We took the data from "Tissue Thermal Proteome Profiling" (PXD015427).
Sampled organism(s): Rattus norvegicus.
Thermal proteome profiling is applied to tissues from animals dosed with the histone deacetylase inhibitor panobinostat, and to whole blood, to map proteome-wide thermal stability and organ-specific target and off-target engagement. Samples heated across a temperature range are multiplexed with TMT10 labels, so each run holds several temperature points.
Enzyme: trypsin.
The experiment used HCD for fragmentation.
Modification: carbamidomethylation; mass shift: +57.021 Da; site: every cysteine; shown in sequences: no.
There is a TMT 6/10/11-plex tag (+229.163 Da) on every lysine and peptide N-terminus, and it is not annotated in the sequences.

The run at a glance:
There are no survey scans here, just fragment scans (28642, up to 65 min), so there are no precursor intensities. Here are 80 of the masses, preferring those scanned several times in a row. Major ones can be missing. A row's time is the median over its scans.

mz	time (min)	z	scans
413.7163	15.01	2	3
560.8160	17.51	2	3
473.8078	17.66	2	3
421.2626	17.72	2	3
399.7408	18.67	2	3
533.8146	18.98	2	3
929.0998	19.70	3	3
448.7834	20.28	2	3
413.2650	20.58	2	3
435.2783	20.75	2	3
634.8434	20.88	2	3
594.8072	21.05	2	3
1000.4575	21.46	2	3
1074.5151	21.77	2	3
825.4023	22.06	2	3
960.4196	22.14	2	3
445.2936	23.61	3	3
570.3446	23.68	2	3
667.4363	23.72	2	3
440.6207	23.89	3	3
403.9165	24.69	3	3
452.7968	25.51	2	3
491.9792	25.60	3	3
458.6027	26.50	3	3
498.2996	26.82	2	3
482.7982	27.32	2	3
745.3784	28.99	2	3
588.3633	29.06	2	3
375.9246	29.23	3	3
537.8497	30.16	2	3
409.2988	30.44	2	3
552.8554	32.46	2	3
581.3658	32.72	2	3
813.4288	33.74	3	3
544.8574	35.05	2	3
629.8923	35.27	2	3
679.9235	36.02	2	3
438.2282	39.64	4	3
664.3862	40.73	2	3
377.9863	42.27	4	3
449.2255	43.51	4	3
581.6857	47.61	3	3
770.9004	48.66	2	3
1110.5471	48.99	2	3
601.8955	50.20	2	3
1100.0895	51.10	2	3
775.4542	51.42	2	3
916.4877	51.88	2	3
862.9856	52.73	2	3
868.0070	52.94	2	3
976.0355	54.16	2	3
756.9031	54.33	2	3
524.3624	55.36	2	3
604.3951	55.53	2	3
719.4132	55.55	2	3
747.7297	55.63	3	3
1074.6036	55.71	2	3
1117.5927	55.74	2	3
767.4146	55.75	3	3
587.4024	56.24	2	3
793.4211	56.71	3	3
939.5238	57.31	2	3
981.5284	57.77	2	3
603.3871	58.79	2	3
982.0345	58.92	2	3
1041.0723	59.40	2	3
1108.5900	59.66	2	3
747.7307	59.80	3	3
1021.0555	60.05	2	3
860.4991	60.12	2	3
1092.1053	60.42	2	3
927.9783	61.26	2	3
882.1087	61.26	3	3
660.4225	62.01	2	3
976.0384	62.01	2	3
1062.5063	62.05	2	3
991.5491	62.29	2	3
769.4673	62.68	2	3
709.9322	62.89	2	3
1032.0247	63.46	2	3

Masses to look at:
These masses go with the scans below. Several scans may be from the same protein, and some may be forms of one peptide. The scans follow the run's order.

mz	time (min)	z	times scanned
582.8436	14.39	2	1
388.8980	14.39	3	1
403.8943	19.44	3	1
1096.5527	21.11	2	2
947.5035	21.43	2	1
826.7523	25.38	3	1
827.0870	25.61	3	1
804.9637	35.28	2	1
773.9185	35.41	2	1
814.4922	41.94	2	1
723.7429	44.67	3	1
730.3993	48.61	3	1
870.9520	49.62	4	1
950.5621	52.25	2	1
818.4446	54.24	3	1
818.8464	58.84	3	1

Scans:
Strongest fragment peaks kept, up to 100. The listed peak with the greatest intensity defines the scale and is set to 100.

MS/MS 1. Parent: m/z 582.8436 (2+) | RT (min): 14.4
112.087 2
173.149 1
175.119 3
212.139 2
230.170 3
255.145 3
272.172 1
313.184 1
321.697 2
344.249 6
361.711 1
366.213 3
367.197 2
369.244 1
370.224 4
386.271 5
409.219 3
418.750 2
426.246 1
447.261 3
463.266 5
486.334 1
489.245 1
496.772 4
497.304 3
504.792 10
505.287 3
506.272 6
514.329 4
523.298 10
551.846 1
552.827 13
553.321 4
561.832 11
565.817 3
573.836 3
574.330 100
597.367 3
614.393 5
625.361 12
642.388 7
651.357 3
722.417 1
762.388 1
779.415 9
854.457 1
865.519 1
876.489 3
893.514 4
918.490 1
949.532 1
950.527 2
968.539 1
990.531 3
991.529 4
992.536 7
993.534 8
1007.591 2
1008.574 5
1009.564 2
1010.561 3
Candidate peptides:
  RQQPPGPR [firm, 99%]
Assignments: 112.087 = Imm-R-17, 175.119 = y1, 230.170 = tag ion, 255.145 = y2-17, 272.172 = y2, 361.711 = b4-17^2, 370.224 = b4^2, 386.271 = b1, 409.219 = y4-17, 418.750 = b5^2, 426.246 = y4, 447.261 = b6^2, 486.334 = a2, 497.304 = b2-17, 506.272 = y5-17, 514.329 = b2, 523.298 = y5, 573.836 = precursor-18^2, 574.330 = precursor-17^2, 614.393 = a3, 625.361 = b3-17, 642.388 = b3, 651.357 = y6, 722.417 = b4-17, 762.388 = y7-17, 779.415 = y7, 865.519 = a6, 876.489 = b6-17, 893.514 = b6

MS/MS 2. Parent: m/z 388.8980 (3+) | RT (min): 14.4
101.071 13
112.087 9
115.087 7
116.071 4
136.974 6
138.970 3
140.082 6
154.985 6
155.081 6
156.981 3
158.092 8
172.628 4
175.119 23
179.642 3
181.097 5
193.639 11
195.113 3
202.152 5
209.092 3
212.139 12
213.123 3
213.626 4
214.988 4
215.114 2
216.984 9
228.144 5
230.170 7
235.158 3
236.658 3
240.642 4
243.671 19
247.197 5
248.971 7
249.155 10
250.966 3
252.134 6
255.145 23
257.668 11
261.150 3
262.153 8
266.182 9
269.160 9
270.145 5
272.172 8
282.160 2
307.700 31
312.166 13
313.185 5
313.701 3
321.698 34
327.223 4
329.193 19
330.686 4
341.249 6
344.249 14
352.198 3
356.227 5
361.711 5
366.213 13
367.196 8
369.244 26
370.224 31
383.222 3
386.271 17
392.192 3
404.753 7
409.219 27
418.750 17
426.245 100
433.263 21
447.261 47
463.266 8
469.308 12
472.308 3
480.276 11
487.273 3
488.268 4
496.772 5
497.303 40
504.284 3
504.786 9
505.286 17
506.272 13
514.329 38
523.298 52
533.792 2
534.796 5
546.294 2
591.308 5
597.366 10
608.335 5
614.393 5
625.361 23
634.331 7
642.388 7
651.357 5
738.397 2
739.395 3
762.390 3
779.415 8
Same neutral mass as scan 1, in a different charge state and at about the same time. Recurring here: that scan's b5^2, b6^2, y1, y2, y4, y5, y6 and y7.
Candidate peptides:
  RQQPPGPR [firm, 99%]
Assignments: 101.071 = Imm-Q, 112.087 = Imm-R-17, 155.081 = internal PG, 158.092 = y1-17, 175.119 = y1, 193.639 = b1^2, 195.113 = internal PP, 213.626 = y4^2, 230.170 = tag ion, 249.155 = b2-17^2, 252.134 = internal PPG, 255.145 = y2-17, 257.668 = b2^2, 262.153 = y5^2, 272.172 = y2, 312.166 = y3-17, 313.185 = b3-17^2, 321.698 = b3^2, 329.193 = y3, 361.711 = b4-17^2, 370.224 = b4^2, 383.222 = precursor-17^3, 386.271 = b1, 409.219 = y4-17, 418.750 = b5^2, 426.245 = y4, 447.261 = b6^2, 487.273 = b7-17^2, 497.303 = b2-17, 506.272 = y5-17, 514.329 = b2, 523.298 = y5, 614.393 = a3, 625.361 = b3-17, 634.331 = y6-17, 642.388 = b3, 651.357 = y6, 762.390 = y7-17, 779.415 = y7

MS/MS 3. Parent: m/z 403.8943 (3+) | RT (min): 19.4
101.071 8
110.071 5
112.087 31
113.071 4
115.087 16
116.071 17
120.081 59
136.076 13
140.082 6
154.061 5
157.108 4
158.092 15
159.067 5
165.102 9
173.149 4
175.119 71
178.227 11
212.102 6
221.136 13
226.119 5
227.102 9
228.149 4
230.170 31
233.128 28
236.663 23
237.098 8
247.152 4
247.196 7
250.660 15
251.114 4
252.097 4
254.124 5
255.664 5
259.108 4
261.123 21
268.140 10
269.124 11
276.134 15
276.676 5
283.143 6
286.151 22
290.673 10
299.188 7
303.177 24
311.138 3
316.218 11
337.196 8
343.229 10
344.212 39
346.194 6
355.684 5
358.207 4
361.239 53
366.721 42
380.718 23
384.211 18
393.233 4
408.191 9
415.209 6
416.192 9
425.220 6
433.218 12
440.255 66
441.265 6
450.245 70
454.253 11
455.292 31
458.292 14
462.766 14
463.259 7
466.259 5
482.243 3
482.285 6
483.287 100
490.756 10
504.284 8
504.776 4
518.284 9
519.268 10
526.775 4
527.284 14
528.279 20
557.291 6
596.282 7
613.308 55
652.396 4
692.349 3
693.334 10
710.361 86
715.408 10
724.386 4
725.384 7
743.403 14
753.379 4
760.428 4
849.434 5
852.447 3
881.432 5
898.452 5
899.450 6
Candidate peptides:
  NRPYFQR [firm, 99%]
Assignments: 101.071 = Imm-Q, 112.087 = Imm-R-17, 120.081 = Imm-F, 136.076 = Imm-Y, 157.108 = y1-18, 158.092 = y1-17, 175.119 = y1, 230.170 = tag ion, 233.128 = internal PY-28, 250.660 = b2^2, 261.123 = internal PY, 276.134 = internal FQ, 283.143 = internal YF-28, 286.151 = y2-17, 290.673 = b3-17^2, 299.188 = b3^2, 303.177 = y2, 311.138 = internal YF, 316.218 = a1, 344.212 = b1, 355.684 = y5^2, 380.718 = b4^2, 408.191 = internal PYF, 425.220 = y6-17^2, 433.218 = y3-17, 450.245 = y3, 454.253 = b5^2, 483.287 = b2-17, 518.284 = b6^2, 596.282 = y4-17, 613.308 = y4, 693.334 = y5-17, 710.361 = y5, 743.403 = b4-17, 760.428 = b4, 849.434 = y6-17

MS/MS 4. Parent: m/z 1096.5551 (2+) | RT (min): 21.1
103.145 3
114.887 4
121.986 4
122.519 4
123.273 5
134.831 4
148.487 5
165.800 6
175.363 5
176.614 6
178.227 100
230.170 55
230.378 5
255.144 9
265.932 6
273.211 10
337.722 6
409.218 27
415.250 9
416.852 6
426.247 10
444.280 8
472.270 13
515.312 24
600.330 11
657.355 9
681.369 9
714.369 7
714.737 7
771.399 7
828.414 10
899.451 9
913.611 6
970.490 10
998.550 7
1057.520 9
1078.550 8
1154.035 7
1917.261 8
Candidate peptides:
  AGGGAGGGGGAASGPAAGTPSAPGPR [firm, 99%]
Assignments: 230.170 = tag ion, 255.144 = y2-17, 273.211 = a1, 409.218 = y4-17, 415.250 = b3, 426.247 = y4, 472.270 = b4, 600.330 = b6, 657.355 = b7, 681.369 = y7, 714.369 = b8, 771.399 = b9, 828.414 = b10, 899.451 = b11, 970.490 = b12, 1057.520 = b13, 1078.550 = y12

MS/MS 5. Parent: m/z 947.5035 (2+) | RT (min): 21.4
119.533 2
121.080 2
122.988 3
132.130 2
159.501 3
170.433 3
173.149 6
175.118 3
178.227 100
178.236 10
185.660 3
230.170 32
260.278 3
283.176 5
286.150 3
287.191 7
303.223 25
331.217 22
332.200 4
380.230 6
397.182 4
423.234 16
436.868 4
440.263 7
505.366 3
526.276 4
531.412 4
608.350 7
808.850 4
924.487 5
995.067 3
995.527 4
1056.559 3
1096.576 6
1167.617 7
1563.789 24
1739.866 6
Candidate peptides:
  TPGNQATAASGTPAPPAR [good, 90%]
Assignments: 175.118 = y1, 230.170 = tag ion, 303.223 = a1, 331.217 = b1, 397.182 = internal PGNQ, 423.234 = y4-17, 440.263 = y4, 608.350 = y6, 924.487 = y10, 995.527 = y11, 1096.576 = y12, 1167.617 = y13, 1563.789 = y17

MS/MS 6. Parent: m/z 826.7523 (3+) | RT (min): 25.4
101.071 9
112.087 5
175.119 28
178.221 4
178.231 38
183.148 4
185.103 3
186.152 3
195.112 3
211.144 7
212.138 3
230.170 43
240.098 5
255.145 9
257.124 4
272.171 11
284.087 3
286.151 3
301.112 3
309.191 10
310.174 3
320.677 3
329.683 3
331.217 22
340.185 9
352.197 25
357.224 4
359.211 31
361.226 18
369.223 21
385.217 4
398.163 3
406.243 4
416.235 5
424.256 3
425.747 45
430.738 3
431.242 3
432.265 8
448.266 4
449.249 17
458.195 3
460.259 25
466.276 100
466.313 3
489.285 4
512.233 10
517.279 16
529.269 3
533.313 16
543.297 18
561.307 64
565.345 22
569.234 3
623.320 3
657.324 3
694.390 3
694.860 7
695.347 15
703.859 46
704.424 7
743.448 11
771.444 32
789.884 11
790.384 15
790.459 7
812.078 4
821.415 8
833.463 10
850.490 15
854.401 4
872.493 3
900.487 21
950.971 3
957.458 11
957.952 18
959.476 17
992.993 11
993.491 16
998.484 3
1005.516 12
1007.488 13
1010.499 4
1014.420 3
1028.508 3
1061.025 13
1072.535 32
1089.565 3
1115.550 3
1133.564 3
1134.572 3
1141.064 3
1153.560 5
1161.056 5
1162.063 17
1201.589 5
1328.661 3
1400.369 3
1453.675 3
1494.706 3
Candidate peptides:
  ETTPLEGDQQQGDERVPPPR [firm, 99%]
Assignments: 101.071 = Imm-Q, 112.087 = Imm-R-17, 175.119 = y1, 183.148 = internal PL-28, 195.112 = internal PP, 211.144 = internal PL, 230.170 = tag ion, 255.145 = y2-17, 257.124 = internal QQ, 272.171 = y2, 286.151 = internal ER, 301.112 = internal GDQ, 331.217 = a1, 340.185 = internal PLE, 352.197 = y3-17, 359.211 = b1, 361.226 = y6^2, 369.223 = y3, 385.217 = internal ERV, 425.747 = y7^2, 432.265 = a2, 448.266 = y4-18, 449.249 = y4-17, 458.195 = internal GDER, 460.259 = b2, 466.276 = y4, 512.233 = internal PLEGD, 533.313 = a3, 543.297 = b3-18, 561.307 = b3, 565.345 = y5, 694.860 = y12-18^2, 695.347 = y12-17^2, 703.859 = y12^2, 704.424 = y6-17, 743.448 = a5, 771.444 = b5, 789.884 = y14^2, 790.384 = y14^2 iso1, 833.463 = y7-17, 850.490 = y7, 854.401 = y15^2, 872.493 = a6, 900.487 = b6, 957.458 = b15^2, 957.952 = b15^2 iso1, 959.476 = y17^2, 998.484 = b16-17^2, 1005.516 = y9-17, 1072.535 = b8, 1133.564 = y10-17, 1134.572 = y10-17 iso1, 1328.661 = b10

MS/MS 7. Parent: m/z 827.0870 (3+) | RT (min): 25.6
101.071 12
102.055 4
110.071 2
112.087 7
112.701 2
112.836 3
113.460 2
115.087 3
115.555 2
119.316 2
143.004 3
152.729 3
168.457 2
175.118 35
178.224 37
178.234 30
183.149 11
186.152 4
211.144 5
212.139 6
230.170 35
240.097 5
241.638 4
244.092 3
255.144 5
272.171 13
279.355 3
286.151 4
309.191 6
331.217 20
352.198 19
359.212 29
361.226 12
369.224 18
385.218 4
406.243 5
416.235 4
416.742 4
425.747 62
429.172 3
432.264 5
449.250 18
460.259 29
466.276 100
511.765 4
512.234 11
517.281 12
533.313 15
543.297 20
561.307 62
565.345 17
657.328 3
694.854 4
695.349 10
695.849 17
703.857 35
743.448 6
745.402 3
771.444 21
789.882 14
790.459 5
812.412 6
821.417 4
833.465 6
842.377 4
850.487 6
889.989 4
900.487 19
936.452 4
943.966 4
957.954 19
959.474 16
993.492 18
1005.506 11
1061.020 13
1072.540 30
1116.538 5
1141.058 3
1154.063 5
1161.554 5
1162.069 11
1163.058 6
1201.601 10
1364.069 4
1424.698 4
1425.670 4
Candidate peptides:
  ETTPLEGDQQQGDERVPPPR as its M+1 isotope [firm, 99%]
Assignments: 101.071 = Imm-Q, 102.055 = Imm-E, 112.087 = Imm-R-17, 175.118 = y1, 183.149 = internal PL-28, 211.144 = internal PL, 230.170 = tag ion, 244.092 = internal DQ, 255.144 = y2-17, 272.171 = y2, 286.151 = internal ER, 331.217 = a1, 352.198 = y3-17, 359.212 = b1, 361.226 = y6^2, 369.224 = y3, 385.218 = internal ERV, 416.742 = y7-18^2, 425.747 = y7^2, 429.172 = internal GDQQ, 432.264 = a2, 449.250 = y4-17, 460.259 = b2, 466.276 = y4, 512.234 = internal PLEGD, 533.313 = a3, 543.297 = b3-18, 561.307 = b3, 565.345 = y5, 694.854 = y12-18^2, 695.349 = y12-17^2, 695.849 = y12-17^2 iso1, 703.857 = y12^2, 743.448 = a5, 771.444 = b5, 789.882 = y14^2, 833.465 = y7-17, 850.487 = y7, 900.487 = b6, 959.474 = y17^2, 1005.506 = y9-17, 1072.540 = b8

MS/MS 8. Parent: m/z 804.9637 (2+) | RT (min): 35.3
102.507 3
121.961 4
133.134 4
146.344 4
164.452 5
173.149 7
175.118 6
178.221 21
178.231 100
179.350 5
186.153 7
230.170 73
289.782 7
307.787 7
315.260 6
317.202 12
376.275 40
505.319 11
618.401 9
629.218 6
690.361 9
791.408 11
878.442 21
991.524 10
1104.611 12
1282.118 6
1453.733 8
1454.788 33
Candidate peptides:
  STTGNTSLLEK [firm, 99%]
Assignments: 230.170 = tag ion, 317.202 = b1, 376.275 = y1, 505.319 = y2, 618.401 = y3, 690.361 = b5, 791.408 = b6, 878.442 = b7, 991.524 = b8, 1104.611 = b9

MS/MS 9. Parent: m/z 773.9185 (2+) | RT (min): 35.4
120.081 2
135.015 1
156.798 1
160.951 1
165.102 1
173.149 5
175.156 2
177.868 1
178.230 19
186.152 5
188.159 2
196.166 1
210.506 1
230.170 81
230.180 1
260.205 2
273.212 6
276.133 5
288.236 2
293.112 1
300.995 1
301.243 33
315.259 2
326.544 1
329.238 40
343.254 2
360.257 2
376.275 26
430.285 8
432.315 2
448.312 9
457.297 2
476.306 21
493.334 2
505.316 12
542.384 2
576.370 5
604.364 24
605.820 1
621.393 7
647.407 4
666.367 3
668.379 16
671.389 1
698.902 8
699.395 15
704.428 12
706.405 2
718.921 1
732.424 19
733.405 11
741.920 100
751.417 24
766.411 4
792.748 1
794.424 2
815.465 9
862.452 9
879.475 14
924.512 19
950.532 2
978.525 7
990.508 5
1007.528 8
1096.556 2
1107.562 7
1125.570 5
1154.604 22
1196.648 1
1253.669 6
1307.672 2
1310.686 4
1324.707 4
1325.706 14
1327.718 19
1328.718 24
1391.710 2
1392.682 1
Candidate peptides:
  VFQQM(ox)YEK [firm, 99%]
Assignments: 120.081 = Imm-F, 230.170 = tag ion, 301.243 = a1, 329.238 = b1, 376.275 = y1, 448.312 = a2, 476.306 = b2, 505.316 = y2, 576.370 = a3, 604.364 = b3, 668.379 = y3, 704.428 = a4, 732.424 = b4, 741.920 = precursor-64^2, 751.417 = y4-64, 815.465 = b5-64, 879.475 = y5-64, 978.525 = b6-64, 1007.528 = y6-64, 1107.562 = b7-64, 1154.604 = y7-64

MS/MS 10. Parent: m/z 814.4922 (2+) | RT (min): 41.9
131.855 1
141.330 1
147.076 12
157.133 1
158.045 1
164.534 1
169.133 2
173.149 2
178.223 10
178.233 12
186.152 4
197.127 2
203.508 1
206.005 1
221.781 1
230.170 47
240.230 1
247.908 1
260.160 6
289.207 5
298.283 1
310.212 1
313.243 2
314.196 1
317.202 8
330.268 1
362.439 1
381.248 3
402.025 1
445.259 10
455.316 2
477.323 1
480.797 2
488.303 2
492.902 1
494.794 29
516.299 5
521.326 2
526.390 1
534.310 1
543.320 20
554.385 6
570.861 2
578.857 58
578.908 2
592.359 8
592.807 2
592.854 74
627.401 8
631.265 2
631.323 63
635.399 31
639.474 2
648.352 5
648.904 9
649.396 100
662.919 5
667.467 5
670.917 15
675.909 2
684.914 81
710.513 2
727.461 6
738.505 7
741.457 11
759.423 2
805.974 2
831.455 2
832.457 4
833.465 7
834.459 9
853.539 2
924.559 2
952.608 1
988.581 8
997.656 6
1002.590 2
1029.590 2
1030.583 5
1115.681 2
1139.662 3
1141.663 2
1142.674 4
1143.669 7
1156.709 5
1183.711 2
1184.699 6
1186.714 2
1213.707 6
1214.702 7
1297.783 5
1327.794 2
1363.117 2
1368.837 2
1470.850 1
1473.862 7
Candidate peptides:
  SQADKPVLAIQ [firm, 99%]
Assignments: 147.076 = y1, 169.133 = internal PV-28, 197.127 = internal PV, 230.170 = tag ion, 260.160 = y2, 289.207 = a1, 310.212 = internal PVL, 317.202 = b1, 381.248 = internal PVLA, 445.259 = b2, 455.316 = internal KP, 488.303 = a3, 494.794 = b5^2, 516.299 = b3, 534.310 = b6-18^2, 543.320 = b6^2, 554.385 = internal KPV, 592.359 = y9^2, 592.854 = b7^2, 631.323 = b4, 649.396 = b8^2, 667.467 = internal KPVL, 675.909 = b9-18^2, 684.914 = b9^2, 741.457 = b10^2, 805.974 = precursor-17^2, 988.581 = b5, 997.656 = y7, 1156.709 = a7, 1183.711 = y9, 1184.699 = b7, 1297.783 = b8

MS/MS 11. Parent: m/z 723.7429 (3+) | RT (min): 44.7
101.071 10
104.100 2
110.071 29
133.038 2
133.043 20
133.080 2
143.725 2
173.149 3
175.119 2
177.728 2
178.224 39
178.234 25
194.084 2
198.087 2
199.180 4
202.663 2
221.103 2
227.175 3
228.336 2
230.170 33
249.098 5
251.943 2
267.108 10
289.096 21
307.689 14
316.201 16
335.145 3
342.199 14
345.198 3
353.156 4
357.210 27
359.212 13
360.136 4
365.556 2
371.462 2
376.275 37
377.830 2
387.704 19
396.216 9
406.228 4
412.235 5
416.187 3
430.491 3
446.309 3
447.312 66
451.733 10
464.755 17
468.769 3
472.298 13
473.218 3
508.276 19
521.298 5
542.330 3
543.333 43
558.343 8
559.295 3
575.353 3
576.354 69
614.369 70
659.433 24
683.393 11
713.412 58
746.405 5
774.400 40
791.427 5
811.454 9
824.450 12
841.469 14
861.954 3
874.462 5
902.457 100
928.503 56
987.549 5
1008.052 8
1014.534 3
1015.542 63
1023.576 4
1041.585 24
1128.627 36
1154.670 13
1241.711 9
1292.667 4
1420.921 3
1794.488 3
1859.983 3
Candidate peptides:
  ELAACQLLISQHEAK [firm, 99%]
Assignments: 101.071 = Imm-Q, 110.071 = Imm-H, 133.043 = Imm-C(cam), 199.180 = internal LL-28, 227.175 = internal LL, 230.170 = tag ion, 249.098 = internal HE-18, 267.108 = internal HE, 289.096 = internal CQ, 335.145 = internal SQH-18, 353.156 = internal SQH, 357.210 = y4^2, 359.212 = b1, 360.136 = internal ACQ, 376.275 = y1, 412.235 = y5-18^2, 447.312 = y2, 464.755 = y6^2, 472.298 = b2, 473.218 = internal ACQL, 521.298 = y7^2, 543.333 = b3, 558.343 = y3-18, 576.354 = y3, 614.369 = b4, 713.412 = y4, 746.405 = a5, 774.400 = b5, 824.450 = y5-17, 841.469 = y5, 861.954 = b13^2, 874.462 = a6, 902.457 = b6, 928.503 = y6, 987.549 = a7, 1015.542 = b7, 1023.576 = y7-18, 1041.585 = y7, 1128.627 = b8, 1154.670 = y8, 1241.711 = b9

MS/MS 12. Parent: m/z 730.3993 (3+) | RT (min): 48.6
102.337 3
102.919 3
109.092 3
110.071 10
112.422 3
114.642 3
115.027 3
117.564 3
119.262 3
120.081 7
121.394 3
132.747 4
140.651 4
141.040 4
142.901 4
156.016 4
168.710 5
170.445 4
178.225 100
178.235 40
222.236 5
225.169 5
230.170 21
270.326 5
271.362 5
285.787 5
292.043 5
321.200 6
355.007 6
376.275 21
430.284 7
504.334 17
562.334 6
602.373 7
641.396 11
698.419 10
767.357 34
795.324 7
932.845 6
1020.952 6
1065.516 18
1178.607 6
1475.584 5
Candidate peptides:
  CYVDINALQELHQK [good, 90%]
Assignments: 110.071 = Imm-H, 230.170 = tag ion, 321.200 = y3^2, 376.275 = y1, 504.334 = y2, 641.396 = y3, 767.357 = b4, 1065.516 = b7, 1178.607 = b8

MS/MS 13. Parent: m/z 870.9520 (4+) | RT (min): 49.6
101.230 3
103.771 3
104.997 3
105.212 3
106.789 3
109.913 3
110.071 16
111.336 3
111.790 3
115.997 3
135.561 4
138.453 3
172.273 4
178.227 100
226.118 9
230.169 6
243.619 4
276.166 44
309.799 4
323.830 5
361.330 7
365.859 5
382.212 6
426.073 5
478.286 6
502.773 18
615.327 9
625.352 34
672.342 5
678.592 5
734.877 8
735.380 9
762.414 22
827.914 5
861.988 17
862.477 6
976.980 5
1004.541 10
Candidate peptides:
  FTFHLEPQVQAAQVADIPAASQRPEQDTR as its M+1 isotope [good, 90%]
Assignments: 110.071 = Imm-H, 226.118 = internal PQ, 230.169 = tag ion, 276.166 = y2, 478.286 = b2, 502.773 = b6^2, 615.327 = b8^2, 625.352 = b3, 734.877 = y13^2, 735.380 = y13^2 iso1, 762.414 = b4, 827.914 = y15^2, 976.980 = y18^2, 1004.541 = b6

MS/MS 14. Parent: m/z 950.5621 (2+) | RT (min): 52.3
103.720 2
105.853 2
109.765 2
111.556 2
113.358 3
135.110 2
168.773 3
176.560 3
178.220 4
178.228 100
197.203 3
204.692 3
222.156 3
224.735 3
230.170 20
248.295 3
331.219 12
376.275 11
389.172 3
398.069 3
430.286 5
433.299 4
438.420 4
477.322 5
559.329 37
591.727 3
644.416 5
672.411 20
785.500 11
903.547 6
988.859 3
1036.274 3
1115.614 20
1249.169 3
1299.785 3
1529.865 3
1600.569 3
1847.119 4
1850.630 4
Candidate peptides:
  TVELLPDGAANLTK [firm, 99%]
Assignments: 230.170 = tag ion, 331.219 = b1, 376.275 = y1, 430.286 = b2, 477.322 = y2, 559.329 = b3, 644.416 = a4, 672.411 = b4, 785.500 = b5, 903.547 = y7, 1115.614 = y9

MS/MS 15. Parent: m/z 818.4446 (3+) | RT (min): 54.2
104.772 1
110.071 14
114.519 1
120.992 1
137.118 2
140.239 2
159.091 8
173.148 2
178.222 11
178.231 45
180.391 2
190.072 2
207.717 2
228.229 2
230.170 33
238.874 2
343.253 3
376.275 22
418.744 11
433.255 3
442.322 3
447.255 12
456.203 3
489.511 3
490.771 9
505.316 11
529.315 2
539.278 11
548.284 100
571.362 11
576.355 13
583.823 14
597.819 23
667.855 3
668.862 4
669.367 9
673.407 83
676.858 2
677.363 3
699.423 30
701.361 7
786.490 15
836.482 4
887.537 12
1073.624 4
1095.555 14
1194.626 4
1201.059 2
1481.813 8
Candidate peptides:
  LVEQHGSDVWWTLPAEK [firm, 99%]
Assignments: 110.071 = Imm-H, 159.091 = Imm-W, 230.170 = tag ion, 343.253 = b1, 376.275 = y1, 418.744 = b5^2, 442.322 = b2, 447.255 = b6^2, 490.771 = b7^2, 505.316 = y2, 539.278 = b8-18^2, 548.284 = b8^2, 571.362 = b3, 576.355 = y3, 597.819 = b9^2, 673.407 = y4, 699.423 = b4, 786.490 = y5, 836.482 = b5, 887.537 = y6, 1073.624 = y7, 1095.555 = b8, 1194.626 = b9

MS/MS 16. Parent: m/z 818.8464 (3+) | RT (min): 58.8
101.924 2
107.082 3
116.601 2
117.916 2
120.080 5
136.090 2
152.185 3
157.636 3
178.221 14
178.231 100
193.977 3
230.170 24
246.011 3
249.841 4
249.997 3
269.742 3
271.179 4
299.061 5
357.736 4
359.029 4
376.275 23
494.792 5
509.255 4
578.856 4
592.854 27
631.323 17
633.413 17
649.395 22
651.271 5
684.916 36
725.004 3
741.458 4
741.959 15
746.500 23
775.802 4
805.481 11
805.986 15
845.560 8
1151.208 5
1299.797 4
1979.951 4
Compared with scan 10, the neutral mass is about 826.55 Da heavier. Recurring here: scan 10's b4, b5^2, b7^2, b8^2, b9^2 and b10^2.
Candidate peptides:
  SQADKPVLAIQVLGTVK [firm, 99%]
Assignments: 230.170 = tag ion, 376.275 = y1, 494.792 = b5^2, 592.854 = b7^2, 631.323 = b4, 633.413 = y4, 649.395 = b8^2, 684.916 = b9^2, 741.458 = b10^2, 746.500 = y5, 805.481 = b11^2, 805.986 = b11^2 iso1, 845.560 = y6

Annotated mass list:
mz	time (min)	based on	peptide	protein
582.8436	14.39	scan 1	RQQPPGPR	Ybx2
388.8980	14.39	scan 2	RQQPPGPR	Ybx2
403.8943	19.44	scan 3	NRPYFQR	Ybx2
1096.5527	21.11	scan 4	AGGGAGGGGGAASGPAAGTPSAPGPR	Ybx2
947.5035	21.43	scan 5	TPGNQATAASGTPAPPAR	Ybx2
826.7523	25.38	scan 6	ETTPLEGDQQQGDERVPPPR	Ybx2
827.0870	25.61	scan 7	ETTPLEGDQQQGDERVPPPR as its M+1 isotope	Ybx2
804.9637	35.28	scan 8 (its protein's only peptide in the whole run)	STTGNTSLLEK	Nol8 (rests on one peptide)
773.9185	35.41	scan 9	VFQQM(ox)YEK	Iars2
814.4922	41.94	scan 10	SQADKPVLAIQ	Ybx2
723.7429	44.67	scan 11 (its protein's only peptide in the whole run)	ELAACQLLISQHEAK	Kif5c (rests on one peptide)
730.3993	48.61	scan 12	CYVDINALQELHQK	Ttc39c
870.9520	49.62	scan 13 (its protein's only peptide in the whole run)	FTFHLEPQVQAAQVADIPAASQRPEQDTR as its M+1 isotope	Ccdc22 (rests on one peptide)
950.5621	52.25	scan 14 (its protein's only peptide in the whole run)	TVELLPDGAANLTK	Ccdc22 (rests on one peptide)
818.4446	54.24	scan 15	LVEQHGSDVWWTLPAEK	Iars2
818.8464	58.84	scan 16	SQADKPVLAIQVLGTVK	Ybx2

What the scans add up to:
- Scans 1, 2, 3, 4, 5, 6, 7, 10 and 16: 7 peptides of Y box binding protein 2 (Ybx2, D4A3P0). These scans cover residues 40-100, 258-277, 322-328 and 330-337 of its 359 residues.
- Scans 9 and 15: 2 peptides of Isoleucine--tRNA ligase, mitochondrial (Iars2, A0A0G2K261). These scans cover residues 226-233 and 556-572 of its 986 residues.
- Scans 13 and 14: 2 peptides of Coiled-coil domain-containing protein 22 (Ccdc22, P86182). These scans cover residues 299-327 and 389-402 of its 627 residues.